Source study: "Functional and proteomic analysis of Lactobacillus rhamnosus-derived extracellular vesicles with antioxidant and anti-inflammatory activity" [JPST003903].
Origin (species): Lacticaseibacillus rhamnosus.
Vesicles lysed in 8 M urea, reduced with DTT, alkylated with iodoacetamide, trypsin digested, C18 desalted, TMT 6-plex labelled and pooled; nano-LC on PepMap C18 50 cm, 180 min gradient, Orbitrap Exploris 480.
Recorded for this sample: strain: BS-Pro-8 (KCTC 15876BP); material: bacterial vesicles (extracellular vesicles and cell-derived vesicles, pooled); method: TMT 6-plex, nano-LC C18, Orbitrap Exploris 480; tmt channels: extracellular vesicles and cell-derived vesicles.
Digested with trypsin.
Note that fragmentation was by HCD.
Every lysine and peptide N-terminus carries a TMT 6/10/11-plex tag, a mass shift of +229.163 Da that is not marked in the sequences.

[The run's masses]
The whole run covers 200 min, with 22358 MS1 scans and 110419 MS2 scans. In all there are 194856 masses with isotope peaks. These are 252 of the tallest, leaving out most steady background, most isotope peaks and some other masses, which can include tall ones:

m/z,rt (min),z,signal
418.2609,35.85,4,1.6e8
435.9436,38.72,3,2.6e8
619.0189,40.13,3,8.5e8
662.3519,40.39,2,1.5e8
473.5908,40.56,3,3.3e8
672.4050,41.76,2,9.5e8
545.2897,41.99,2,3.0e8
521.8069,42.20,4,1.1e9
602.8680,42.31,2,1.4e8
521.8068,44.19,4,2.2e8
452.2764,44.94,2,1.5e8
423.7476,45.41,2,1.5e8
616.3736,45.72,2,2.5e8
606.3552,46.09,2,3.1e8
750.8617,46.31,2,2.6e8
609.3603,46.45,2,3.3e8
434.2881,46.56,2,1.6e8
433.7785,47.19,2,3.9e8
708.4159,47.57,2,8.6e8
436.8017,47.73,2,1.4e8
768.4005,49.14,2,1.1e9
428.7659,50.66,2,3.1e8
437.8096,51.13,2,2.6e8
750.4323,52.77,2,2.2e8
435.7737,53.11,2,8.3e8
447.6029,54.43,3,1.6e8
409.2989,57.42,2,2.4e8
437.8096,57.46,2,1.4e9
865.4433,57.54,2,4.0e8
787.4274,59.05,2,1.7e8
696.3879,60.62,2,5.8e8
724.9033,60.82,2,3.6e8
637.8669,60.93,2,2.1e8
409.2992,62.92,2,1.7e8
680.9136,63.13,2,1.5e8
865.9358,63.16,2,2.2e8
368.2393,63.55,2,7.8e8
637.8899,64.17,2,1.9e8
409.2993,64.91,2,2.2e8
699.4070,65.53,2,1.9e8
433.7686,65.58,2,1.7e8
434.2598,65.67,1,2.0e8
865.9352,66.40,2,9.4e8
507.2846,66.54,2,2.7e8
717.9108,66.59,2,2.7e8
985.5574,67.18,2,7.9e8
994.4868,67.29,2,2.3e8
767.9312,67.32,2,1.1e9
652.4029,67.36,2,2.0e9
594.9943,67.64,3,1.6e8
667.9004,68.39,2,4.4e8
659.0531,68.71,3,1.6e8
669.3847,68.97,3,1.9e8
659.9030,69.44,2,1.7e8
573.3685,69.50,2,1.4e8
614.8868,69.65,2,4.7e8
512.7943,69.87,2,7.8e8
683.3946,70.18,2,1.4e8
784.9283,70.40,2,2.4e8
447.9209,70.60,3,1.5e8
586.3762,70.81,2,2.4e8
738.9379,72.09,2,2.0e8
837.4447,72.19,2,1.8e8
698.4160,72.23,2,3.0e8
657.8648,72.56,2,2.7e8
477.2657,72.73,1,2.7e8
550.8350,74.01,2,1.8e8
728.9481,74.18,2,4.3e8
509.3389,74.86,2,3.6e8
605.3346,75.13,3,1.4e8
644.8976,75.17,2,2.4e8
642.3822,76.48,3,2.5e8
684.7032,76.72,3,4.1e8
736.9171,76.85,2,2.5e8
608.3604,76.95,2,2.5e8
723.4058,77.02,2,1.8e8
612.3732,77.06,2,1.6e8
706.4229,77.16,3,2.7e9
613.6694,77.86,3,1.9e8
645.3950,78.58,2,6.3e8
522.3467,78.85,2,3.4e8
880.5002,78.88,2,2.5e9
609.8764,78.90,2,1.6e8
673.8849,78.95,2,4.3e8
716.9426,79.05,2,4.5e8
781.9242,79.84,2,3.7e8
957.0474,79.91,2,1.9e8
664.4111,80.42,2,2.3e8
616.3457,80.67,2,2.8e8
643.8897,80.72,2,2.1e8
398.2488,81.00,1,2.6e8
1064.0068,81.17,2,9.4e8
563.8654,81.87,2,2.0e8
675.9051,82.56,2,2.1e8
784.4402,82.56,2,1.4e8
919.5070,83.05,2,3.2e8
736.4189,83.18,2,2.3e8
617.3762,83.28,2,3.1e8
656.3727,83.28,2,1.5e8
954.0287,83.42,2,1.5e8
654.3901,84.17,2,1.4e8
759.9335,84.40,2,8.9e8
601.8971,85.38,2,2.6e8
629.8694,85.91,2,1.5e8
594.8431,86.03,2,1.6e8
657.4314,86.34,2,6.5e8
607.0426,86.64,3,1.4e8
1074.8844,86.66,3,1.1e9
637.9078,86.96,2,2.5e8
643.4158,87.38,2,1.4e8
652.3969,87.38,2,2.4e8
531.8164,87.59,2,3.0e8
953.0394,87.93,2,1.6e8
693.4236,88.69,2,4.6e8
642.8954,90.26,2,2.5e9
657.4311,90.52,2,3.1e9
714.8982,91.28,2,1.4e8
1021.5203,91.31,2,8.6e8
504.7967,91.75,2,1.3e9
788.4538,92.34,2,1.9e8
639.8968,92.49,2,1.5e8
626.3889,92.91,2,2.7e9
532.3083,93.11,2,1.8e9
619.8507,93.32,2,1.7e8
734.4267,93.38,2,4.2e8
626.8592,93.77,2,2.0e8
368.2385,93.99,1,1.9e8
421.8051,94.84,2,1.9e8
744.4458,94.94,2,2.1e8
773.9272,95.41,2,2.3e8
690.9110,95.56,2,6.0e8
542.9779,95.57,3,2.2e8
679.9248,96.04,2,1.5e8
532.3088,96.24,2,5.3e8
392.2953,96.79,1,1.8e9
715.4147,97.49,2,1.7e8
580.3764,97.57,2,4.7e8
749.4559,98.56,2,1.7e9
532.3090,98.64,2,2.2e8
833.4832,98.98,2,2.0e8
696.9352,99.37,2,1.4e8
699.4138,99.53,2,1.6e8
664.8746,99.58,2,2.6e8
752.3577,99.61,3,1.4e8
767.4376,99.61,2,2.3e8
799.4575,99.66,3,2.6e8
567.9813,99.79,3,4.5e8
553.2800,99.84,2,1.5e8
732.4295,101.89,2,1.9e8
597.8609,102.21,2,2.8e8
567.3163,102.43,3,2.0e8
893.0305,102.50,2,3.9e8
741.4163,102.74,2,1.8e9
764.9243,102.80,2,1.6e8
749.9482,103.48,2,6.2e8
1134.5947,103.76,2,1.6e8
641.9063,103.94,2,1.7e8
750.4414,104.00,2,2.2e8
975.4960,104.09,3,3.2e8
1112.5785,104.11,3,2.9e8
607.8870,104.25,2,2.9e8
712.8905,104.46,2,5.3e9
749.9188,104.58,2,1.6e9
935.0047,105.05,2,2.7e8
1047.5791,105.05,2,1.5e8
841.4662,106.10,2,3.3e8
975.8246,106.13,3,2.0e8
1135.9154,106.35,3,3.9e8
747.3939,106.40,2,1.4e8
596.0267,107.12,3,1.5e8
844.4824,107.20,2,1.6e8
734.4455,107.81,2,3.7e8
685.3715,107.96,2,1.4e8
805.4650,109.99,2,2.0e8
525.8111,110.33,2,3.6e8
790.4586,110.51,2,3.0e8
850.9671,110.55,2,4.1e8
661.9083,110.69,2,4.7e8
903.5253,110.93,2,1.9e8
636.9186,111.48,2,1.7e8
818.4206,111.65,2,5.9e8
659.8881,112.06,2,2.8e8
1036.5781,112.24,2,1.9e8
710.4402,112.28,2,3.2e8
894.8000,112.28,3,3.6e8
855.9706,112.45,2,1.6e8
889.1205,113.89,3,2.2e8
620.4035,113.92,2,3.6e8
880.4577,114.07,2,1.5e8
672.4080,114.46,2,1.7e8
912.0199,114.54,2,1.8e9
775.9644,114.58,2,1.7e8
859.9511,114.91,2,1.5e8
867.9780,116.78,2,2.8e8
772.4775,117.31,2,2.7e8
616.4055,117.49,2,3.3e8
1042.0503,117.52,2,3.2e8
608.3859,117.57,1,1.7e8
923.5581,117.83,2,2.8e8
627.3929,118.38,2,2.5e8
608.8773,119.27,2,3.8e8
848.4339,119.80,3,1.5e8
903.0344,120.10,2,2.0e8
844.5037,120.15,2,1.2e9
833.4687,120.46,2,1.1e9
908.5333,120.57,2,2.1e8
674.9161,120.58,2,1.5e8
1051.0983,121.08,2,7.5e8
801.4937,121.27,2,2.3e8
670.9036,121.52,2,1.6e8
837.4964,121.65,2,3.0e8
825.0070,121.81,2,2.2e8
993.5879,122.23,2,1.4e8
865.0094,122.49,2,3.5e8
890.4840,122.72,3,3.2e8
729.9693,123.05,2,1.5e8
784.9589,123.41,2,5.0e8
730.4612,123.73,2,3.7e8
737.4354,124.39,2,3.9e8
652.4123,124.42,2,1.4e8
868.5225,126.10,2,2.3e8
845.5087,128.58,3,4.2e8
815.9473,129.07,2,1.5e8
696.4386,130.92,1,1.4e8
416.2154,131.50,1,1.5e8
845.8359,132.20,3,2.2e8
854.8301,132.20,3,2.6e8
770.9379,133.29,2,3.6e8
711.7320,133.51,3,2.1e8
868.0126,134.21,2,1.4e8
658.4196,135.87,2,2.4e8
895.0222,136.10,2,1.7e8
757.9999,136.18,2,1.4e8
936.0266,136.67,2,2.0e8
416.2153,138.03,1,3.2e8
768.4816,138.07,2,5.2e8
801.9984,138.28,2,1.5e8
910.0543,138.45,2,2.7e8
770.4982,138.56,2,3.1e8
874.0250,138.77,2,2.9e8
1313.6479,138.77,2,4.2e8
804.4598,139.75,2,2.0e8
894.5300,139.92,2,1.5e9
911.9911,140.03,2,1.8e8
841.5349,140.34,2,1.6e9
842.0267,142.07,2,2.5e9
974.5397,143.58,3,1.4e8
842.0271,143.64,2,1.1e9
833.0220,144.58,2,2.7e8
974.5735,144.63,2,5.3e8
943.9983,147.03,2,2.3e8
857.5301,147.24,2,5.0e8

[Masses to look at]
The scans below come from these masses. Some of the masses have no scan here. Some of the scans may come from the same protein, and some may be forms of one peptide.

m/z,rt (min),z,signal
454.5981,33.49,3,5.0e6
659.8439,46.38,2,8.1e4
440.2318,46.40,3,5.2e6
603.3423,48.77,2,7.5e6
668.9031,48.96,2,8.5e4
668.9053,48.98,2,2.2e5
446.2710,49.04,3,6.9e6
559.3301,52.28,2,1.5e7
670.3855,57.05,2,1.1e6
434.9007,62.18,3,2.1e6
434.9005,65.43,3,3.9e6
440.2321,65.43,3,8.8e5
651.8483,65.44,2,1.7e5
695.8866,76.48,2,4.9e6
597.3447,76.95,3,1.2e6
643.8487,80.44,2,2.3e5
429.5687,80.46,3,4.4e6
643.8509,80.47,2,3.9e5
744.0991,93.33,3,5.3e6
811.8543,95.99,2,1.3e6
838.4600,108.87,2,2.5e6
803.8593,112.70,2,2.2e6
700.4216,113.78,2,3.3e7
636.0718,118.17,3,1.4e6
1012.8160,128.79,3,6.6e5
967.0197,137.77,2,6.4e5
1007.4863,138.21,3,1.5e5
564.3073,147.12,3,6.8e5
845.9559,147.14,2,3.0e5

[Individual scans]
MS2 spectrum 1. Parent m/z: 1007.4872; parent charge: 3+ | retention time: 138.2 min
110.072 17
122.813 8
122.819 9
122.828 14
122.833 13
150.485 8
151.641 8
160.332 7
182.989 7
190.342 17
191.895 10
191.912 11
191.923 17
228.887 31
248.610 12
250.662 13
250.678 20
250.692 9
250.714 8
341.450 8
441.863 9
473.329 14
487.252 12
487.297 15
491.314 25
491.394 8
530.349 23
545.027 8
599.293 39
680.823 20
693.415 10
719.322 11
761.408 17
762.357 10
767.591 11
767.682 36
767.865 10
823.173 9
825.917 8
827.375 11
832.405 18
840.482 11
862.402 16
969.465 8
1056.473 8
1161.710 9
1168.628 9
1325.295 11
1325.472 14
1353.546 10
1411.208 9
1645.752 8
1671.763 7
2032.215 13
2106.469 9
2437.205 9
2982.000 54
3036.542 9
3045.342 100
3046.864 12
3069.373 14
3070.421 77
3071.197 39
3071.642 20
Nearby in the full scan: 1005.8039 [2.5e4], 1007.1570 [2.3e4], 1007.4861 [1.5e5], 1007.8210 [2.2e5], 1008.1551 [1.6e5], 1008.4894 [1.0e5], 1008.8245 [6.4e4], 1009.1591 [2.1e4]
Fragment ions: 473.329 = y2+, 530.349 = y3+, 693.415 = y4+, 840.482 = y5+, 1168.628 = y9+, 719.322 = b5+, 832.405 = b6+, 969.465 = b7+, 599.293 = b9++, 680.823 = b10++, 762.357 = b11++, 862.402 = b13++, 110.072 = imm. H
Peptide call: GAMDDLHLDYYEAEGEAAFYGPK (99%)
From: Threonine--tRNA ligase (thrS, A0AAP8J2L2)

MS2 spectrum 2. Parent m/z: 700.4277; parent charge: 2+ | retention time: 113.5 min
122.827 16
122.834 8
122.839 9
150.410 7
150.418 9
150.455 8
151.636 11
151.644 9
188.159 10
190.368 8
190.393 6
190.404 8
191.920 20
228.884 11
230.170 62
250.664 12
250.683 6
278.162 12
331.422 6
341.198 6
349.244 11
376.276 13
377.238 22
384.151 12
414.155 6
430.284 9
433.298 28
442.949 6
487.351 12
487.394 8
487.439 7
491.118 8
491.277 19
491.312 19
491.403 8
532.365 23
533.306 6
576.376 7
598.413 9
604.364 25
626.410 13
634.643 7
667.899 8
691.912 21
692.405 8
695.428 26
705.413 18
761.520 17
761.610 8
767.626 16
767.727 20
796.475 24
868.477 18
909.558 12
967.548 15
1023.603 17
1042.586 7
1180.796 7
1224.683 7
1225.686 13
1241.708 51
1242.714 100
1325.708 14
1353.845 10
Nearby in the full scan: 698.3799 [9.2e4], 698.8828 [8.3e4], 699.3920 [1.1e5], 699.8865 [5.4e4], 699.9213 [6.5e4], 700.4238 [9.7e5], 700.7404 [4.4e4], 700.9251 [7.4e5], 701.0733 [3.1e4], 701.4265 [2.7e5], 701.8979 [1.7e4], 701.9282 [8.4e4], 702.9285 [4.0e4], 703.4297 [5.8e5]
Fragment ions: 376.276 = y1+, 433.298 = y2+, 532.365 = y3+, 695.428 = y4+, 796.475 = y5+, 909.558 = y6+, 1023.603 = y7+, 377.238 = b1+, 491.277 = b2+, 604.364 = b3+, 705.413 = b4+, 868.477 = b5+, 967.548 = b6+, 349.244 = a1+, 576.376 = a3+, 691.912 = prec-NH3++, 230.170 = intact tag
Peptide call: FNLTYVGK (90%)
From: Threonine--tRNA ligase (thrS, A0AAP8J2L2)

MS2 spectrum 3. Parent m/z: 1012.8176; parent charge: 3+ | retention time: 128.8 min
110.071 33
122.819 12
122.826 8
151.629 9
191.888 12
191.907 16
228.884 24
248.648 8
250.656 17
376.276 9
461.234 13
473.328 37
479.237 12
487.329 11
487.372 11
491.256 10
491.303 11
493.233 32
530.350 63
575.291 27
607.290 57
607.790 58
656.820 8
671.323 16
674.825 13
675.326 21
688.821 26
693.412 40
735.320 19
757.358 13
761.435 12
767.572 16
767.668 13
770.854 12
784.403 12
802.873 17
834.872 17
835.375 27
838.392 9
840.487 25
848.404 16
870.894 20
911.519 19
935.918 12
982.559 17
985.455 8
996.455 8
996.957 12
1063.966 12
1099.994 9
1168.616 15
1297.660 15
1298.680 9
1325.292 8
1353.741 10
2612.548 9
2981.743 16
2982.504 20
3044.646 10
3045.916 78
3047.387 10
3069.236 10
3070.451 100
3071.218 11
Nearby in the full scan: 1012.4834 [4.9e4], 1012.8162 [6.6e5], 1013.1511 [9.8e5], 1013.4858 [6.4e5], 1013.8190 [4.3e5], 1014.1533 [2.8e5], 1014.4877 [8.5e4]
Compared with scan 1, this peptide measures about 15.99 Da heavier. The peaks in common include that scan's y2+, y3+, y4+, y5+ and y9+. Shifted by that mass, divided by the ion's charge: that scan's b5+ to 735.320, b6+ to 848.404, b7+ to 985.455, b9++ to 607.290, b10++ to 688.821.
Fragment ions: 376.276 = y1+, 473.328 = y2+, 530.350 = y3+, 693.412 = y4+, 840.487 = y5+, 911.519 = y6+, 982.559 = y7+, 1168.616 = y9+, 1297.660 = y10+, 735.320 = b5+, 848.404 = b6+, 985.455 = b7+, 493.233 = b7++, 607.290 = b9++, 688.821 = b10++, 834.872 = b12++, 671.323 = b5-CH4SO+, 784.403 = b6-CH4SO+, 110.071 = imm. H, 607.790 = b9++ isotope, 835.375 = b12++ isotope
Peptide call: GAM[Oxidation]DDLHLDYYEAEGEAAFYGPK (99%)
From: Threonine--tRNA ligase (thrS, A0AAP8J2L2)

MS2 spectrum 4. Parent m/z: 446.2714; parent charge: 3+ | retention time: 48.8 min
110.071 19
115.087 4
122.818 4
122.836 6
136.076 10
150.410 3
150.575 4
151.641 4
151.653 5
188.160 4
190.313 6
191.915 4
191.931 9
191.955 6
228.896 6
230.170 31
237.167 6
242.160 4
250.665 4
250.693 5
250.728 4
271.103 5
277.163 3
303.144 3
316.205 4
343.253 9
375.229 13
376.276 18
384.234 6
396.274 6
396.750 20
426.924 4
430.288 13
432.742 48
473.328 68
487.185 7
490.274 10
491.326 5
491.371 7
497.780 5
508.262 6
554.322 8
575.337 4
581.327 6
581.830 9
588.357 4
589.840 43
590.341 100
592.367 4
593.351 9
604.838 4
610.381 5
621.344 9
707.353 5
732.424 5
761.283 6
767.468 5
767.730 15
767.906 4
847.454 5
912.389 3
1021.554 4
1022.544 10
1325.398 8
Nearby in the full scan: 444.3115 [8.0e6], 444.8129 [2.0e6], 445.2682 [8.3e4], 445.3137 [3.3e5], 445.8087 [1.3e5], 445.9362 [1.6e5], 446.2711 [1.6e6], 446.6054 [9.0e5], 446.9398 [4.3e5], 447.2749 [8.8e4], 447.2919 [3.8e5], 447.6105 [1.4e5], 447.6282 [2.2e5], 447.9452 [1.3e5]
Fragment ions: 376.276 = y1+, 473.328 = y2+, 237.167 = y2++, 588.357 = y3+, 497.780 = y6++, 343.253 = b1+, 430.288 = b2+, 593.351 = b3+, 375.229 = b4++, 432.742 = b5++, 575.337 = b3-H2O+, 732.424 = b4-NH3+, 847.454 = b5-NH3+, 136.076 = imm. Y, 230.170 = intact tag
Peptide call: LSYRDPK (99%)
From: Threonine--tRNA ligase (thrS, A0AAP8J2L2)

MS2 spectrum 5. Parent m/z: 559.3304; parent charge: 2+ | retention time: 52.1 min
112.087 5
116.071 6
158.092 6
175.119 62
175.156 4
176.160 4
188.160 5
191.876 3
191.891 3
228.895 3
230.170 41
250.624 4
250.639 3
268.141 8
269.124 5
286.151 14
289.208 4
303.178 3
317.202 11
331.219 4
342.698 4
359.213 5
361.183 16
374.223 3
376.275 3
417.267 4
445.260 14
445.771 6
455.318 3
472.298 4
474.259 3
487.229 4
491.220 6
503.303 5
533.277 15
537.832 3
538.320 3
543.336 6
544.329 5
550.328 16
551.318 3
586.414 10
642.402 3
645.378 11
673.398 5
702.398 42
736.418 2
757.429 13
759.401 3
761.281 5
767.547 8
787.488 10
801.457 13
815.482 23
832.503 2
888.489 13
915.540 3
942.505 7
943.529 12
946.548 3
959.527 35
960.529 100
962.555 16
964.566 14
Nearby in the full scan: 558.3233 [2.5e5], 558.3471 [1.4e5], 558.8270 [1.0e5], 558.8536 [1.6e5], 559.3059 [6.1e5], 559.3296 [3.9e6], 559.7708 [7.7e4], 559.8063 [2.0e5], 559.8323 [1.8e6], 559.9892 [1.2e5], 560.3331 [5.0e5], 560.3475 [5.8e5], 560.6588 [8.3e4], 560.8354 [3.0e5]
Fragment ions: 175.119 = y1+, 303.178 = y2+, 673.398 = y6+, 801.457 = y8+, 317.202 = b1+, 374.223 = b2+, 445.260 = b3+, 645.378 = b5+, 702.398 = b6+, 815.482 = b7+, 158.092 = y1-NH3+, 286.151 = y2-NH3+, 289.208 = a1+, 417.267 = a3+, 787.488 = a7+, 550.328 = prec-H2O++, 112.087 = imm. R-NH3, 230.170 = intact tag
Peptide call: SGALSGLQR (99%)
From: Threonine--tRNA ligase (thrS, A0AAP8J2L2)

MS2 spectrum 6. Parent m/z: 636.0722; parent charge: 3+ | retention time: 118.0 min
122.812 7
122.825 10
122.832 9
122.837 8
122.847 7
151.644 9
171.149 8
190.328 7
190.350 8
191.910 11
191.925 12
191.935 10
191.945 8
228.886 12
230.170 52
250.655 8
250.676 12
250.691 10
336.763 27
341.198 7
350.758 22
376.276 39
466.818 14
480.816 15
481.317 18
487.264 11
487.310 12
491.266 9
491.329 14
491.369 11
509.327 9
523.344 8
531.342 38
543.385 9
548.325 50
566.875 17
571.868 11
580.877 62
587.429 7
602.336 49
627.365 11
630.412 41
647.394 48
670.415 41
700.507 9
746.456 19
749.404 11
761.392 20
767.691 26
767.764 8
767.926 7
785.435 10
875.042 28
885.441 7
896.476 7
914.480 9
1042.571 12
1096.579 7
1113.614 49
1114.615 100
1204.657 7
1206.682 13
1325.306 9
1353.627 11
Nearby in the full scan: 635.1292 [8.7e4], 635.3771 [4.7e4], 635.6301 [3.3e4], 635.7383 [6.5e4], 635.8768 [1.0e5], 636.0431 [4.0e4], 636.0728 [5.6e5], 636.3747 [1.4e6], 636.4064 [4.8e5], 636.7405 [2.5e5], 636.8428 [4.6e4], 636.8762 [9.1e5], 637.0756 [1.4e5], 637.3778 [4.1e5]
Fragment ions: 376.276 = y1+, 548.325 = y3+, 647.394 = y4+, 746.456 = y5+, 1206.682 = y9+, 587.429 = b1+, 700.507 = b2+, 350.758 = b2++, 480.816 = b4++, 531.342 = b5++, 580.877 = b6++, 630.412 = b7++, 571.868 = b6-H2O++, 230.170 = intact tag
Peptide call: KIPYTVVVGDK (99%)
From: Threonine--tRNA ligase (thrS, A0AAP8J2L2)
Further peaks fit a co-eluting peptide: GSLDFFK, 2+, precursor 636.37. Ions: 487.310 = b3+, 523.344 = y2+, 602.336 = b4+, 670.415 = y3+, 749.404 = b5+, 785.435 = y4+, 896.476 = b6+

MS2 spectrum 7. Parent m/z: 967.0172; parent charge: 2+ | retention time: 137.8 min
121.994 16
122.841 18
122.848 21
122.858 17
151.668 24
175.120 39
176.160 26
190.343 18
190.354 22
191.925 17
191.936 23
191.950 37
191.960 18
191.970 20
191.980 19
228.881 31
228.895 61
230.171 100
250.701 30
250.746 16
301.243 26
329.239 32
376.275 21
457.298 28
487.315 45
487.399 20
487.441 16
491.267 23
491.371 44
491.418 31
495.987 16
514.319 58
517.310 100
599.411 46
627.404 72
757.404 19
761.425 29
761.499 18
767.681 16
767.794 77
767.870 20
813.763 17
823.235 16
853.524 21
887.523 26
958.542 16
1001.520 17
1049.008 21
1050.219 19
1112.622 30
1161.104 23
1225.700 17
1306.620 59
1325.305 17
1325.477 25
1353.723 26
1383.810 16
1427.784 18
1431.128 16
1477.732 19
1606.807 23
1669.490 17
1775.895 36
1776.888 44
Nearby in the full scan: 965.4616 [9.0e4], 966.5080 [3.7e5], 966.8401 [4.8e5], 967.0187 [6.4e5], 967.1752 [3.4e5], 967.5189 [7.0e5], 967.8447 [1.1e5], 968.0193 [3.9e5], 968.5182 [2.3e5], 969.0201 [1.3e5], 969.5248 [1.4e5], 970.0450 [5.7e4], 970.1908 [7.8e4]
Fragment ions: 175.120 = y1+, 517.310 = y5+, 1306.620 = y11+, 329.239 = b1+, 457.298 = b3+, 514.319 = b4+, 627.404 = b5+, 887.523 = b7+, 301.243 = a1+, 599.411 = a5+, 230.171 = intact tag
Peptide call: VGAGLPYWMPN[Deamidated]GATIR (70%)
From: Threonine--tRNA ligase (thrS, A0AAP8J2L2), if the peptide is right

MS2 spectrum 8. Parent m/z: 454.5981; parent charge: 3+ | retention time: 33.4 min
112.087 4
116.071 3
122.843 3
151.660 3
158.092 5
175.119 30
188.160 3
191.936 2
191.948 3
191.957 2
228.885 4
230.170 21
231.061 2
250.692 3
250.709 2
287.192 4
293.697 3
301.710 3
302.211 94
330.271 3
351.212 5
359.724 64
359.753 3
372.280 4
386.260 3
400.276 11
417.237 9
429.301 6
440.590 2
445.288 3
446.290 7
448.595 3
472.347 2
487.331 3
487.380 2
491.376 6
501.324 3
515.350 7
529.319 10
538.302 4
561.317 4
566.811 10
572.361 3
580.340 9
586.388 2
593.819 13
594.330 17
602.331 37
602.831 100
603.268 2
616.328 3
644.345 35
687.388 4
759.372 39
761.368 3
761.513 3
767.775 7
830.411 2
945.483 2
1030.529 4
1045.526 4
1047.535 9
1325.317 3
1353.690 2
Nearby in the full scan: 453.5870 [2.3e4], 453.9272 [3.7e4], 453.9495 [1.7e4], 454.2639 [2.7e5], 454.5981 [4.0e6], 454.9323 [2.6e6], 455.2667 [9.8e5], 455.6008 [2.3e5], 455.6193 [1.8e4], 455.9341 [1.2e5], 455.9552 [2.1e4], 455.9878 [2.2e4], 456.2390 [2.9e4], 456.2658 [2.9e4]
Fragment ions: 175.119 = y1+, 302.211 = y3++, 359.724 = y4++, 417.237 = y5++, 538.302 = y7++, 287.192 = b1+, 400.276 = b2+, 529.319 = b3+, 644.345 = b4+, 759.372 = b5+, 830.411 = b6+, 158.092 = y1-NH3+, 515.350 = y2-NH3+, 586.388 = y3-NH3+, 293.697 = y3-NH3++, 351.212 = y4-NH3++, 945.483 = y6-NH3+, 372.280 = a2+, 501.324 = a3+, 448.595 = prec-H2O+++, 231.061 = int. DD, 429.301 = int. AK, 112.087 = imm. R-NH3, 230.170 = intact tag
Peptide call: GLEDDAKR (99%)
From: Threonine--tRNA ligase (thrS, A0AAP8J2L2)

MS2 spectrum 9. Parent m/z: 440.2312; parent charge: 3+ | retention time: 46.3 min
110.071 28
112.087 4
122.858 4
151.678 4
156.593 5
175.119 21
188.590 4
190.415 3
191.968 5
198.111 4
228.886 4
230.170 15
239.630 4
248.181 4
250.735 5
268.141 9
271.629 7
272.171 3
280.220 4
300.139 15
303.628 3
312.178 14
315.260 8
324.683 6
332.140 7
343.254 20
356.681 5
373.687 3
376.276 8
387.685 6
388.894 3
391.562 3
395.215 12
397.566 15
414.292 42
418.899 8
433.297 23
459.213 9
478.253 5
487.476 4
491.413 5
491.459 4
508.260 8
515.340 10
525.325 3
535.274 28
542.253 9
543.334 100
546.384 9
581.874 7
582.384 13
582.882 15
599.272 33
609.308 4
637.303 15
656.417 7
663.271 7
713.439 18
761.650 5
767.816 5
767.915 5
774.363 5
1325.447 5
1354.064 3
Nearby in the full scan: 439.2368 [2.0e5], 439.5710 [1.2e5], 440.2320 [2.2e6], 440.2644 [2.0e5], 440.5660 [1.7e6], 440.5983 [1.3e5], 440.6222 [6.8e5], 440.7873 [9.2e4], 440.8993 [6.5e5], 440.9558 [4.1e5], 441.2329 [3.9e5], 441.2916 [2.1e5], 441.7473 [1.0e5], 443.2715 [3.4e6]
Fragment ions: 175.119 = y1+, 312.178 = y2+, 156.593 = y2++, 459.213 = y3+, 303.628 = y4++, 663.271 = y5+, 332.140 = y5++, 343.254 = b1+, 414.292 = b2+, 543.334 = b3+, 656.417 = b4+, 713.439 = b5+, 395.215 = y3-CH4SO+, 542.253 = y4-CH4SO+, 271.629 = y4-CH4SO++, 599.272 = y5-CH4SO+, 300.139 = y5-CH4SO++, 525.325 = b3-H2O+, 315.260 = a1+, 515.340 = a3+, 418.899 = prec-CH4SO+++, 110.071 = imm. H, 112.087 = imm. R-NH3, 230.170 = intact tag
Peptide call: IAELGM[Oxidation]M[Oxidation]HR (99%)
From: Threonine--tRNA ligase (thrS, A0AAP8J2L2)

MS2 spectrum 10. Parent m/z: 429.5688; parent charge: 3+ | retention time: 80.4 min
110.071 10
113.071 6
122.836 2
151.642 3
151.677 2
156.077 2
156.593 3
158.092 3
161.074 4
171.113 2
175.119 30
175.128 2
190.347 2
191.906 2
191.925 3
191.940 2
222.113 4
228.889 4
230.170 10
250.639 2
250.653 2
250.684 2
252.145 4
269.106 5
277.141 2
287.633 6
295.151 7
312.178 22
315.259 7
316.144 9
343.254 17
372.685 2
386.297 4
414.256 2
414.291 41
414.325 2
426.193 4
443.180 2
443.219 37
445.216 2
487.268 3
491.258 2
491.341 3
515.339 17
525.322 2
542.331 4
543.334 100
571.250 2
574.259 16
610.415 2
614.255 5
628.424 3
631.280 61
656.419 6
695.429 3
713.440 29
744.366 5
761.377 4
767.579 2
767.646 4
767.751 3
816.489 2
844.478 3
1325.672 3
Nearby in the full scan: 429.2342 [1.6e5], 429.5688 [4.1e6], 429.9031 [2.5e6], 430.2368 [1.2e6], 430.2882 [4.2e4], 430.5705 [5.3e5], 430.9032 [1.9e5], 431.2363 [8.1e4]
Relative to scan 9, this peptide measures about 31.99 Da lighter. Recurring here: scan 9's b1+, b2+, b3+, b4+, b5+, y1+, y2+ and y2++. Shifted by that mass, divided by the ion's charge: that scan's y4++ to 287.633, y5+ to 631.280, y5++ to 316.144.
Fragment ions: 175.119 = y1+, 312.178 = y2+, 156.593 = y2++, 443.219 = y3+, 222.113 = y3++, 574.259 = y4+, 287.633 = y4++, 631.280 = y5+, 316.144 = y5++, 744.366 = y6+, 372.685 = y6++, 343.254 = b1+, 414.291 = b2+, 543.334 = b3+, 656.419 = b4+, 713.440 = b5+, 844.478 = b6+, 158.092 = y1-NH3+, 295.151 = y2-NH3+, 426.193 = y3-NH3+, 614.255 = y5-NH3+, 525.322 = b3-H2O+, 695.429 = b5-H2O+, 315.259 = a1+, 386.297 = a2+, 515.339 = a3+, 628.424 = a4+, 816.489 = a6+, 171.113 = int. LG, 269.106 = int. MH, 110.071 = imm. H, 230.170 = intact tag
Peptide call: IAELGMMHR (99%)
From: Threonine--tRNA ligase (thrS, A0AAP8J2L2)

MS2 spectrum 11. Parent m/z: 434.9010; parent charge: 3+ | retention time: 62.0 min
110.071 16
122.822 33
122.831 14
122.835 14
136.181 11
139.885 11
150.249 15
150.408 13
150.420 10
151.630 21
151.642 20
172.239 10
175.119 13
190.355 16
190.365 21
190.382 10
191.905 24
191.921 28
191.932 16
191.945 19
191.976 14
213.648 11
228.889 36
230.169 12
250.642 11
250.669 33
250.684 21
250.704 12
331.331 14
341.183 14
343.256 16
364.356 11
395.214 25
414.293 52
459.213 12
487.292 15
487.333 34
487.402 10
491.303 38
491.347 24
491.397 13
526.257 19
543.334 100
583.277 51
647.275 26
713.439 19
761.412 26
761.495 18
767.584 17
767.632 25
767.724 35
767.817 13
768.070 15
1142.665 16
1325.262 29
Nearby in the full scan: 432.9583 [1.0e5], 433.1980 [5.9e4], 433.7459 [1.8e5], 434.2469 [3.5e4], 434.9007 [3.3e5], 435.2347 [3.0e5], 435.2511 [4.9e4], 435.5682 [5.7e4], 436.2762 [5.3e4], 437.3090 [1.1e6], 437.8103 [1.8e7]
Relative to scan 9, the neutral mass is about 15.99 Da lighter. Recurring here: that scan's b1+, b2+, b3+, b5+, y1+ and y3+. Moved by the same mass: that scan's y5+ to 647.275.
Fragment ions: 175.119 = y1+, 459.213 = y3+, 647.275 = y5+, 343.256 = b1+, 414.293 = b2+, 543.334 = b3+, 713.439 = b5+, 395.214 = y3-CH4SO+, 526.257 = y4-CH4SO+, 583.277 = y5-CH4SO+, 110.071 = imm. H, 230.169 = intact tag
Peptide call: IAELGMM[Oxidation]HR (95%)
From: Threonine--tRNA ligase (thrS, A0AAP8J2L2)

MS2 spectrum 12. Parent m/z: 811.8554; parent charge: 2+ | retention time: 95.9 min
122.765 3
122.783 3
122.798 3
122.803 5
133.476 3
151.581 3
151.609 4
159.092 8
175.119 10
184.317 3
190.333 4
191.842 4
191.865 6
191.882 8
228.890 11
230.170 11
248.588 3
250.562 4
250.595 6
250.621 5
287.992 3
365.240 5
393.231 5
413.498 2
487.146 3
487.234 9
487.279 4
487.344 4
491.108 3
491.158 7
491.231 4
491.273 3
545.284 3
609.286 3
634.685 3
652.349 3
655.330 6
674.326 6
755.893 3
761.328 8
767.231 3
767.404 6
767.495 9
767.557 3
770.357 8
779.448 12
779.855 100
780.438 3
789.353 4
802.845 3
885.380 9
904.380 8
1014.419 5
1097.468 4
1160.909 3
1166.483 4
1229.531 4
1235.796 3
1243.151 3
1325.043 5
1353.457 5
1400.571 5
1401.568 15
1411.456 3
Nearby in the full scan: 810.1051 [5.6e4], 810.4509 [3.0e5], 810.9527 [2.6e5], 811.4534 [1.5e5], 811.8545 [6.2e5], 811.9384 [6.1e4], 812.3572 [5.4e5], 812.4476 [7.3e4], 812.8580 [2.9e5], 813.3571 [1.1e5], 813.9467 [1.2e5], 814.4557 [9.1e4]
Fragment ions: 175.119 = y1+, 609.286 = y4+, 393.231 = b1+, 655.330 = b3+, 770.357 = b4+, 885.380 = b5+, 1014.419 = b6+, 545.284 = y4-CH4SO+, 674.326 = y5-CH4SO+, 789.353 = y6-CH4SO+, 904.380 = y7-CH4SO+, 1166.483 = y9-CH4SO+, 1097.468 = b7-CH4SO+, 365.240 = a1+, 779.855 = prec-CH4SO++, 802.845 = prec-H2O++, 159.092 = imm. W, 230.170 = intact tag
Peptide call: YFDDDEM[Oxidation]WTR (90%)
From: Threonine--tRNA ligase (thrS, A0AAP8J2L2)

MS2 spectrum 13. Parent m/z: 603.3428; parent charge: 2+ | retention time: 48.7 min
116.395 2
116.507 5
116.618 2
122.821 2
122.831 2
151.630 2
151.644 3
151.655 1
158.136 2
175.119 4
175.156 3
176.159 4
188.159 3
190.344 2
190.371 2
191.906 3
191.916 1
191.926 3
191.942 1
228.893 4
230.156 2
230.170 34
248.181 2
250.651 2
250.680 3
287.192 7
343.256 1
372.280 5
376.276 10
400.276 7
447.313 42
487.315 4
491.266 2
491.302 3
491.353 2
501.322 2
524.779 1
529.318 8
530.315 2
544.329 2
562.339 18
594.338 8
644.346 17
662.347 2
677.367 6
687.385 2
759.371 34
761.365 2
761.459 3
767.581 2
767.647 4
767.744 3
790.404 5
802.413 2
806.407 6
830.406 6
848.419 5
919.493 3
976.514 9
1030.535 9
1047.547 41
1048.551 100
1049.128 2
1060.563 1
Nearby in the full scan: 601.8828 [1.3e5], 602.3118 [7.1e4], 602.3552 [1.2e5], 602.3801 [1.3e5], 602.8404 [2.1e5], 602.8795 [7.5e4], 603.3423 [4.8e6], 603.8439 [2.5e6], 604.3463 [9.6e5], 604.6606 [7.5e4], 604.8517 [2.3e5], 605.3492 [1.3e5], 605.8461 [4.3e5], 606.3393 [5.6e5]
Against scan 8, this peptide measures about 156.10 Da lighter. Recurring here: scan 8's b1+, b2+, b3+, b4+, b5+ and b6+.
Fragment ions: 376.276 = y1+, 447.313 = y2+, 562.339 = y3+, 677.367 = y4+, 806.407 = y5+, 919.493 = y6+, 287.192 = b1+, 400.276 = b2+, 529.318 = b3+, 644.346 = b4+, 759.371 = b5+, 830.406 = b6+, 544.329 = y3-H2O+, 372.280 = a2+, 501.322 = a3+, 802.413 = a6+, 594.338 = prec-H2O++, 230.170 = intact tag
Peptide call: GLEDDAK (99%)
From: Threonine--tRNA ligase (thrS, A0AAP8J2L2)

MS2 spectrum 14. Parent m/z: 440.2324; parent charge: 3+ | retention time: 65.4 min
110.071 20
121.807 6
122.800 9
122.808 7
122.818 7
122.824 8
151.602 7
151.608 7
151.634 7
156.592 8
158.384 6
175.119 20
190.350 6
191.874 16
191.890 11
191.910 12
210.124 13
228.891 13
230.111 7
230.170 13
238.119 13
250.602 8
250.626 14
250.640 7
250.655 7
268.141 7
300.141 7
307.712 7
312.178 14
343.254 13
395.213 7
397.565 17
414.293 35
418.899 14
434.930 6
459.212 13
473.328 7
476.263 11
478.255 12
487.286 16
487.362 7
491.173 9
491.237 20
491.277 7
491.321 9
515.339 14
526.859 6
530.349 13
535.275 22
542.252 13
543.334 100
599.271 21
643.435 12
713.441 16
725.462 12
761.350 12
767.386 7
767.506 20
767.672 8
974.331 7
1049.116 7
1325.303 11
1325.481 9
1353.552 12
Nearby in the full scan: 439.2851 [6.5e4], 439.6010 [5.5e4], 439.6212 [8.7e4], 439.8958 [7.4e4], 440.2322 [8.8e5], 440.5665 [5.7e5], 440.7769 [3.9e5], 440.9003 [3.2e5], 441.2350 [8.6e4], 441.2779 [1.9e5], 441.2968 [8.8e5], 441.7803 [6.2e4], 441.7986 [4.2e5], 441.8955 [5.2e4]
The same precursor as scan 9, but 19 min later. Shared peaks include scan 9's b1+, b2+, b3+, b5+, y1+, y2+, y2++ and y3+.
Fragment ions: 175.119 = y1+, 312.178 = y2+, 156.592 = y2++, 459.212 = y3+, 230.111 = y3++, 343.254 = b1+, 414.293 = b2+, 543.334 = b3+, 713.441 = b5+, 395.213 = y3-CH4SO+, 542.252 = y4-CH4SO+, 599.271 = y5-CH4SO+, 515.339 = a3+, 418.899 = prec-CH4SO+++, 110.071 = imm. H, 230.170 = intact tag
Peptide call: IAELGM[Oxidation]M[Oxidation]HR (99%)
From: Threonine--tRNA ligase (thrS, A0AAP8J2L2)

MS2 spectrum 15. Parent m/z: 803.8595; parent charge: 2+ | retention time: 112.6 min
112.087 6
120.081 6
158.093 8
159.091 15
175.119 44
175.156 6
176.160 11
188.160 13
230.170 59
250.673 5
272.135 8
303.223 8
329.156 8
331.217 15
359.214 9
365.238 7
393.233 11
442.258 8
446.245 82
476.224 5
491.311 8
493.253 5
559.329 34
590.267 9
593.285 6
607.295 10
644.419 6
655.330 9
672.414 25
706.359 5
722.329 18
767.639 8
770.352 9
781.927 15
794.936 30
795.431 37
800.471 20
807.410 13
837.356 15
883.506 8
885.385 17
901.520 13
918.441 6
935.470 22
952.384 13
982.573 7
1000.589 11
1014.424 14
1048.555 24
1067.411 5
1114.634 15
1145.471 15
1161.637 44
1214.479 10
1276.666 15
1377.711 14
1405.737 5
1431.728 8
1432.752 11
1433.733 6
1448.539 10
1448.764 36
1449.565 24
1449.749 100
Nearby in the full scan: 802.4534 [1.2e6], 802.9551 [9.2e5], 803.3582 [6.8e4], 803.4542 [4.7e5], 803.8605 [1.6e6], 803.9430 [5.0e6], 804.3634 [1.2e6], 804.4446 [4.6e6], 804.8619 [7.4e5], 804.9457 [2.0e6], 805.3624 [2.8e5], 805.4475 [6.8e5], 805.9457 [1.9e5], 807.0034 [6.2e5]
Against scan 12, this peptide measures about 15.99 Da lighter. Recurring here: scan 12's b1+, b3+, b4+, b5+, b6+ and y1+. Shifted by that mass: that scan's y4+ to 593.285.
Fragment ions: 175.119 = y1+, 593.285 = y4+, 722.329 = y5+, 837.356 = y6+, 952.384 = y7+, 1067.411 = y8+, 1214.479 = y9+, 393.233 = b1+, 655.330 = b3+, 770.352 = b4+, 885.385 = b5+, 1014.424 = b6+, 1145.471 = b7+, 158.093 = y1-NH3+, 365.238 = a1+, 112.087 = imm. R-NH3, 120.081 = imm. F, 159.091 = imm. W, 230.170 = intact tag
Peptide call: YFDDDEMWTR (99%)
From: Threonine--tRNA ligase (thrS, A0AAP8J2L2)

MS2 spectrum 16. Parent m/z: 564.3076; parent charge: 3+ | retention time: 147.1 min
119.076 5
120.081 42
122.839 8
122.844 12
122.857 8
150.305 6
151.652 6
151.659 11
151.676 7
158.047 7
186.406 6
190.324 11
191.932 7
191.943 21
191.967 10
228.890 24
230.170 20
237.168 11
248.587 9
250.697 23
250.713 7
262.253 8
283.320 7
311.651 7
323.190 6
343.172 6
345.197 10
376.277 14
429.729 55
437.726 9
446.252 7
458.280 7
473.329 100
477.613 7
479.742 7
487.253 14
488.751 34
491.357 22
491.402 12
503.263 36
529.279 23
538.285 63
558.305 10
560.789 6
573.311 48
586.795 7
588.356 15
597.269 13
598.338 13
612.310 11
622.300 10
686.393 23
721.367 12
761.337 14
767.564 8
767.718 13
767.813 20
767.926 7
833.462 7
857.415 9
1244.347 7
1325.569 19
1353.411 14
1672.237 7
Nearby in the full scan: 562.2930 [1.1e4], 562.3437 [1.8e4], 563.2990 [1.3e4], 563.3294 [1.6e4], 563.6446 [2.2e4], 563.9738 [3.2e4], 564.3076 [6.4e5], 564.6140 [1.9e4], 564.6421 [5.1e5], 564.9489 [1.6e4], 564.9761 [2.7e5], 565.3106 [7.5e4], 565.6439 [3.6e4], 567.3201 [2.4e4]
Fragment ions: 376.277 = y1+, 473.329 = y2+, 237.168 = y2++, 612.310 = y3+, 429.729 = y5++, 503.263 = y6++, 345.197 = b1+, 458.280 = b2+, 573.311 = b3+, 686.393 = b4+, 833.462 = b5+, 558.305 = prec-H2O+++, 120.081 = imm. F, 230.170 = intact tag
Peptide call: DLDLFFVDPK and an aluminium ion in place of three protons (+23.958 Da), position not fixed by the fragments (90%)
From: Threonine--tRNA ligase (thrS, A0AAP8J2L2)

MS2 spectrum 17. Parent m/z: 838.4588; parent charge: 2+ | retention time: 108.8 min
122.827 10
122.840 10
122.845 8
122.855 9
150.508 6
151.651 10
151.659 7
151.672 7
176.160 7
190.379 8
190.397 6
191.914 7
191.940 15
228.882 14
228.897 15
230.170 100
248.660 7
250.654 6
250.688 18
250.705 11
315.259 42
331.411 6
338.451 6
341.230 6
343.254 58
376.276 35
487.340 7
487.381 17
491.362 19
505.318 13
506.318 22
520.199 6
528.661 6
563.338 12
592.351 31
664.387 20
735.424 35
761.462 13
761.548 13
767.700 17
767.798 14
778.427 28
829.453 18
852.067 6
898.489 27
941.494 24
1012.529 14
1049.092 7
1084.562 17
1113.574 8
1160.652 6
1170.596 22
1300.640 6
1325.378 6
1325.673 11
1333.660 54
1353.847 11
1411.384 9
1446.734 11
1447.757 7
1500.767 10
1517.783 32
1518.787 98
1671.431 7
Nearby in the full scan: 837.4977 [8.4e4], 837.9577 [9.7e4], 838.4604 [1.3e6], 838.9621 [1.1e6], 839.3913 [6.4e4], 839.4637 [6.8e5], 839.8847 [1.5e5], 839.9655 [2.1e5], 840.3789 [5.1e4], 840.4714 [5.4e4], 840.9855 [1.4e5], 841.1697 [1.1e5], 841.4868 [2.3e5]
Fragment ions: 376.276 = y1+, 505.318 = y2+, 592.351 = y3+, 778.427 = y4+, 941.494 = y5+, 1012.529 = y6+, 1113.574 = y7+, 1170.596 = y8+, 1333.660 = y9+, 343.254 = b1+, 506.318 = b2+, 563.338 = b3+, 664.387 = b4+, 735.424 = b5+, 898.489 = b6+, 1084.562 = b7+, 1300.640 = b9+, 315.259 = a1+, 829.453 = prec-H2O++, 230.170 = intact tag
Peptide call: IYGTAYWSEK (99%)
From: Threonine--tRNA ligase (thrS, A0AAP8J2L2)

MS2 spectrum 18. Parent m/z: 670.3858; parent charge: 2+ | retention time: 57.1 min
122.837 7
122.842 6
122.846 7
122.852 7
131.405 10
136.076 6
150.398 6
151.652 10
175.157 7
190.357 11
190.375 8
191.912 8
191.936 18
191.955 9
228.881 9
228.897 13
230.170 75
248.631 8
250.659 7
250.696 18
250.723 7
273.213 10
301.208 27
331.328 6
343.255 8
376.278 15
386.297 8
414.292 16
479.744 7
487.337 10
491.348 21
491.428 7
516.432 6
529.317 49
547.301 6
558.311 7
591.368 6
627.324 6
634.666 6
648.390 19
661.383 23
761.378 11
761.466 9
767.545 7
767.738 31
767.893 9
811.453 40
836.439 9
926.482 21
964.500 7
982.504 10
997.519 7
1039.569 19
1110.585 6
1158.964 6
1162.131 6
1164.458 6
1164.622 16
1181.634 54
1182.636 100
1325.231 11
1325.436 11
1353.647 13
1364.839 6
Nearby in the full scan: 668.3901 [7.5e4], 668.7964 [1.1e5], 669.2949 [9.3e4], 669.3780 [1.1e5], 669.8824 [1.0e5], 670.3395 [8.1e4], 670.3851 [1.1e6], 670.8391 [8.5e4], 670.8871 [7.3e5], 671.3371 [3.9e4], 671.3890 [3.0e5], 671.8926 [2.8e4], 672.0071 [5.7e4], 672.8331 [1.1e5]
Fragment ions: 376.278 = y1+, 591.368 = y3+, 648.390 = y4+, 811.453 = y5+, 926.482 = y6+, 1039.569 = y7+, 301.208 = b1+, 414.292 = b2+, 529.317 = b3+, 836.439 = b6+, 964.500 = b7+, 273.213 = a1+, 386.297 = a2+, 661.383 = prec-H2O++, 136.076 = imm. Y, 230.170 = intact tag
Peptide call: AIDYGSQK (99%)
From: Ribosomal-protein-alanine N-acetyltransferase RimI (BWR10_10745, A0AAC9LYB2)

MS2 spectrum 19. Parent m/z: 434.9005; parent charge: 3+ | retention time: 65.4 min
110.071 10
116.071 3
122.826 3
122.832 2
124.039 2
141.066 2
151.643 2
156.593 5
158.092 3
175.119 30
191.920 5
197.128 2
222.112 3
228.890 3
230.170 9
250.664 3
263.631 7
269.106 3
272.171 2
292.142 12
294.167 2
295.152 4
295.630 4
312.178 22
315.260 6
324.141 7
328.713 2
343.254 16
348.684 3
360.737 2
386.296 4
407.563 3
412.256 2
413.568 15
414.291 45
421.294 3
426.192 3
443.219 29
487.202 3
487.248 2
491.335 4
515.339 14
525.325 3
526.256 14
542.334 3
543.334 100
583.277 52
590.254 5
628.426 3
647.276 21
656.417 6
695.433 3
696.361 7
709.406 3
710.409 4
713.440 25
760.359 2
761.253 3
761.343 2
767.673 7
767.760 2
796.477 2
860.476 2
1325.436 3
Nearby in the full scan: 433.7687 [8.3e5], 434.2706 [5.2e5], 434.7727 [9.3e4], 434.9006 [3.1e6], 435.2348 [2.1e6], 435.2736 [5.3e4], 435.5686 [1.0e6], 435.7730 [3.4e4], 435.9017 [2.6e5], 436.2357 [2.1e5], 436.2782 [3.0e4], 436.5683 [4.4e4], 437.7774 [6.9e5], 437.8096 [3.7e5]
The same precursor as scan 11, but 3 min later. A modification may sit on another residue here, which would move the fragments between the two sites. The peaks in common include scan 11's b1+, b2+, b3+, b5+, y1+ and y5+.
Fragment ions: 175.119 = y1+, 312.178 = y2+, 156.593 = y2++, 443.219 = y3+, 222.112 = y3++, 590.254 = y4+, 295.630 = y4++, 647.276 = y5+, 324.141 = y5++, 760.359 = y6+, 343.254 = b1+, 414.291 = b2+, 543.334 = b3+, 656.417 = b4+, 713.440 = b5+, 860.476 = b6+, 158.092 = y1-NH3+, 294.167 = y2-H2O+, 295.152 = y2-NH3+, 426.192 = y3-NH3+, 526.256 = y4-CH4SO+, 263.631 = y4-CH4SO++, 583.277 = y5-CH4SO+, 292.142 = y5-CH4SO++, 696.361 = y6-CH4SO+, 525.325 = b3-H2O+, 695.433 = b5-H2O+, 796.477 = b6-CH4SO+, 315.260 = a1+, 386.296 = a2+, 515.339 = a3+, 628.426 = a4+, 413.568 = prec-CH4SO+++, 269.106 = int. MH, 110.071 = imm. H, 230.170 = intact tag
Peptide call: IAELGM[Oxidation]MHR (99%)
From: Threonine--tRNA ligase (thrS, A0AAP8J2L2)

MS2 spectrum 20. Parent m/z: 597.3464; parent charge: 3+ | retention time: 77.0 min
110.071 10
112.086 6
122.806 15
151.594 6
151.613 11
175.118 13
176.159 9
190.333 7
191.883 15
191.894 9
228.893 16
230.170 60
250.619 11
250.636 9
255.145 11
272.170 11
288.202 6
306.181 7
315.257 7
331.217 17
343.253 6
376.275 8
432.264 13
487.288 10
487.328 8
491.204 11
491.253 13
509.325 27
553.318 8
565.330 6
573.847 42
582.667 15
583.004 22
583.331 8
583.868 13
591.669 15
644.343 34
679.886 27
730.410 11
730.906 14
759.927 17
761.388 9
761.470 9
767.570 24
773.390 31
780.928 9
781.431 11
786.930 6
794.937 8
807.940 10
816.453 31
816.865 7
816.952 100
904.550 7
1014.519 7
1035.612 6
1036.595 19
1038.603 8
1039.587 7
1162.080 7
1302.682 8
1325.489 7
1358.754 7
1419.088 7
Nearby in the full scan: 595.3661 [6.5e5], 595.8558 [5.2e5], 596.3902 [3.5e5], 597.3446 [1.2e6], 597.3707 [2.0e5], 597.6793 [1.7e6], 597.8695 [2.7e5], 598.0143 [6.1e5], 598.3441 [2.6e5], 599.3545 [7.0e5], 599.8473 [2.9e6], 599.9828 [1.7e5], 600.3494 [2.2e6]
Fragment ions: 175.118 = y1+, 272.170 = y2+, 904.550 = y5+, 509.325 = y6++, 573.847 = y7++, 1358.754 = y9+, 679.886 = y9++, 730.410 = y10++, 331.217 = b1+, 432.264 = b2+, 644.343 = b4+, 773.390 = b5+, 1014.519 = b7+, 759.927 = b9++, 255.145 = y2-NH3+, 565.330 = y7-NH3++, 591.669 = prec-NH3+++, 112.086 = imm. R-NH3, 230.170 = intact tag, 730.906 = y10++ isotope
Peptide call: TTPDELQFKPR (99%)
From: Ribosomal-protein-alanine N-acetyltransferase RimI (BWR10_10745, A0AAC9LYB2)

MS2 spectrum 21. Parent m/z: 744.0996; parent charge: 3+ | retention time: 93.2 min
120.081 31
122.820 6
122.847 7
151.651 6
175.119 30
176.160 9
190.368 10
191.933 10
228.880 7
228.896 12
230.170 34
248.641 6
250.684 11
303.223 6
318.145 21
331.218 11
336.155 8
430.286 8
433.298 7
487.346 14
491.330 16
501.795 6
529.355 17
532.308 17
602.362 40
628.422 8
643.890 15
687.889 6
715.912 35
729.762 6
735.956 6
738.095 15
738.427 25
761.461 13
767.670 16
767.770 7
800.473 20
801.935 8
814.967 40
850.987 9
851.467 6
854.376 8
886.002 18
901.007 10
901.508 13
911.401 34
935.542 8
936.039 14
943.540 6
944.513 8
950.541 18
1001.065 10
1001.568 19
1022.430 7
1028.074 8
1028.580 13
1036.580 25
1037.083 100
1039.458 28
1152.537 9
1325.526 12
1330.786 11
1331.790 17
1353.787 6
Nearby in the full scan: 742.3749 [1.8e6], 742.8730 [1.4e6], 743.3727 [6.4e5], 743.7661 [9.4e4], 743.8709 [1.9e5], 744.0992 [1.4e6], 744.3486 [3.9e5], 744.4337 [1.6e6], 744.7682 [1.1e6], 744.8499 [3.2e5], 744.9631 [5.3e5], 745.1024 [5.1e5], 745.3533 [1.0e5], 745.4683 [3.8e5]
Fragment ions: 175.119 = y1+, 602.362 = y6+, 944.513 = y9+, 715.912 = y11++, 801.935 = y13++, 851.467 = y14++, 901.007 = y15++, 950.541 = y16++, 331.218 = b1+, 430.286 = b2+, 529.355 = b3+, 628.422 = b4+, 800.473 = b6+, 643.890 = b8++, 814.967 = b11++, 886.002 = b13++, 935.542 = b14++, 1028.580 = b16++, 303.223 = a1+, 738.095 = prec-H2O+++, 738.427 = prec-NH3+++, 230.170 = intact tag, 901.508 = y15++ isotope, 936.039 = b14++ isotope
Peptide call: TVVVGDKELNDAAVSVR (99%)
From: Threonine--tRNA ligase (thrS, A0AAP8J2L2)

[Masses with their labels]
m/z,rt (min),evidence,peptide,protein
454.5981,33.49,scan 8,GLEDDAKR,thrS
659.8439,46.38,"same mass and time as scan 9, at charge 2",IAELGM[Oxidation]M[Oxidation]HR,thrS
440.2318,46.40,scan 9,IAELGM[Oxidation]M[Oxidation]HR,thrS
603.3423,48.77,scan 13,GLEDDAK,thrS
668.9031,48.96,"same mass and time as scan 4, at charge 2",LSYRDPK,thrS
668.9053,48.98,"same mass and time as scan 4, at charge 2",LSYRDPK,thrS
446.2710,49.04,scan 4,LSYRDPK,thrS
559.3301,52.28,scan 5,SGALSGLQR,thrS
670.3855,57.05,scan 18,AIDYGSQK,Ribosomal-protein-alanine N-acetyltransferase RimI (A0AAC9LYB2)
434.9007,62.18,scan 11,IAELGMM[Oxidation]HR,thrS
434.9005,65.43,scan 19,IAELGM[Oxidation]MHR,thrS
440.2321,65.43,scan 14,IAELGM[Oxidation]M[Oxidation]HR,thrS
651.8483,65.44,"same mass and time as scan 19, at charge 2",IAELGM[Oxidation]MHR,thrS
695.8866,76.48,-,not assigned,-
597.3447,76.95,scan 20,TTPDELQFKPR,Ribosomal-protein-alanine N-acetyltransferase RimI (A0AAC9LYB2)
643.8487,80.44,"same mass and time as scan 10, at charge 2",IAELGMMHR,thrS
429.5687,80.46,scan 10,IAELGMMHR,thrS
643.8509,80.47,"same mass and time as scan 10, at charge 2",IAELGMMHR,thrS
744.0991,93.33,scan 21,TVVVGDKELNDAAVSVR,thrS
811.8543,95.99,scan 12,YFDDDEM[Oxidation]WTR,thrS
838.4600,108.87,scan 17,IYGTAYWSEK,thrS
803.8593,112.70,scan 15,YFDDDEMWTR,thrS
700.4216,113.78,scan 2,FNLTYVGK,thrS
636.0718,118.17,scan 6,KIPYTVVVGDK,thrS
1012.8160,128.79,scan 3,GAM[Oxidation]DDLHLDYYEAEGEAAFYGPK,thrS
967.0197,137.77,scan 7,VGAGLPYWMPN[Deamidated]GATIR (uncertain),"thrS, if the peptide is right"
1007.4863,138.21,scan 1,GAMDDLHLDYYEAEGEAAFYGPK,thrS
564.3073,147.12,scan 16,"DLDLFFVDPK, carrying an aluminium ion in place of three protons (+23.958 Da) at an undetermined site",thrS
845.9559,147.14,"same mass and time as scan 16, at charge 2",DLDLFFVDPK with an aluminium ion in place of three protons (+23.958 Da); the site is not settled,thrS

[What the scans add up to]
- Scans 1, 2, 3, 4, 5, 6, 8, 9, 10, 11, 12, 13, 14, 15, 16, 17, 19 and 21: 12 peptides of Threonine--tRNA ligase (thrS, A0AAP8J2L2). These scans cover residues 215-232, 247-256, 355-363, 367-375, 420-426, 431-440, 447-469, 497-504 and 594-614 of its 657 residues. Scan 7 may belong here too.
- Scans 18 and 20: 2 peptides of Ribosomal-protein-alanine N-acetyltransferase RimI (BWR10_10745, A0AAC9LYB2). These scans cover residues 12-22 and 124-131 of its 177 residues.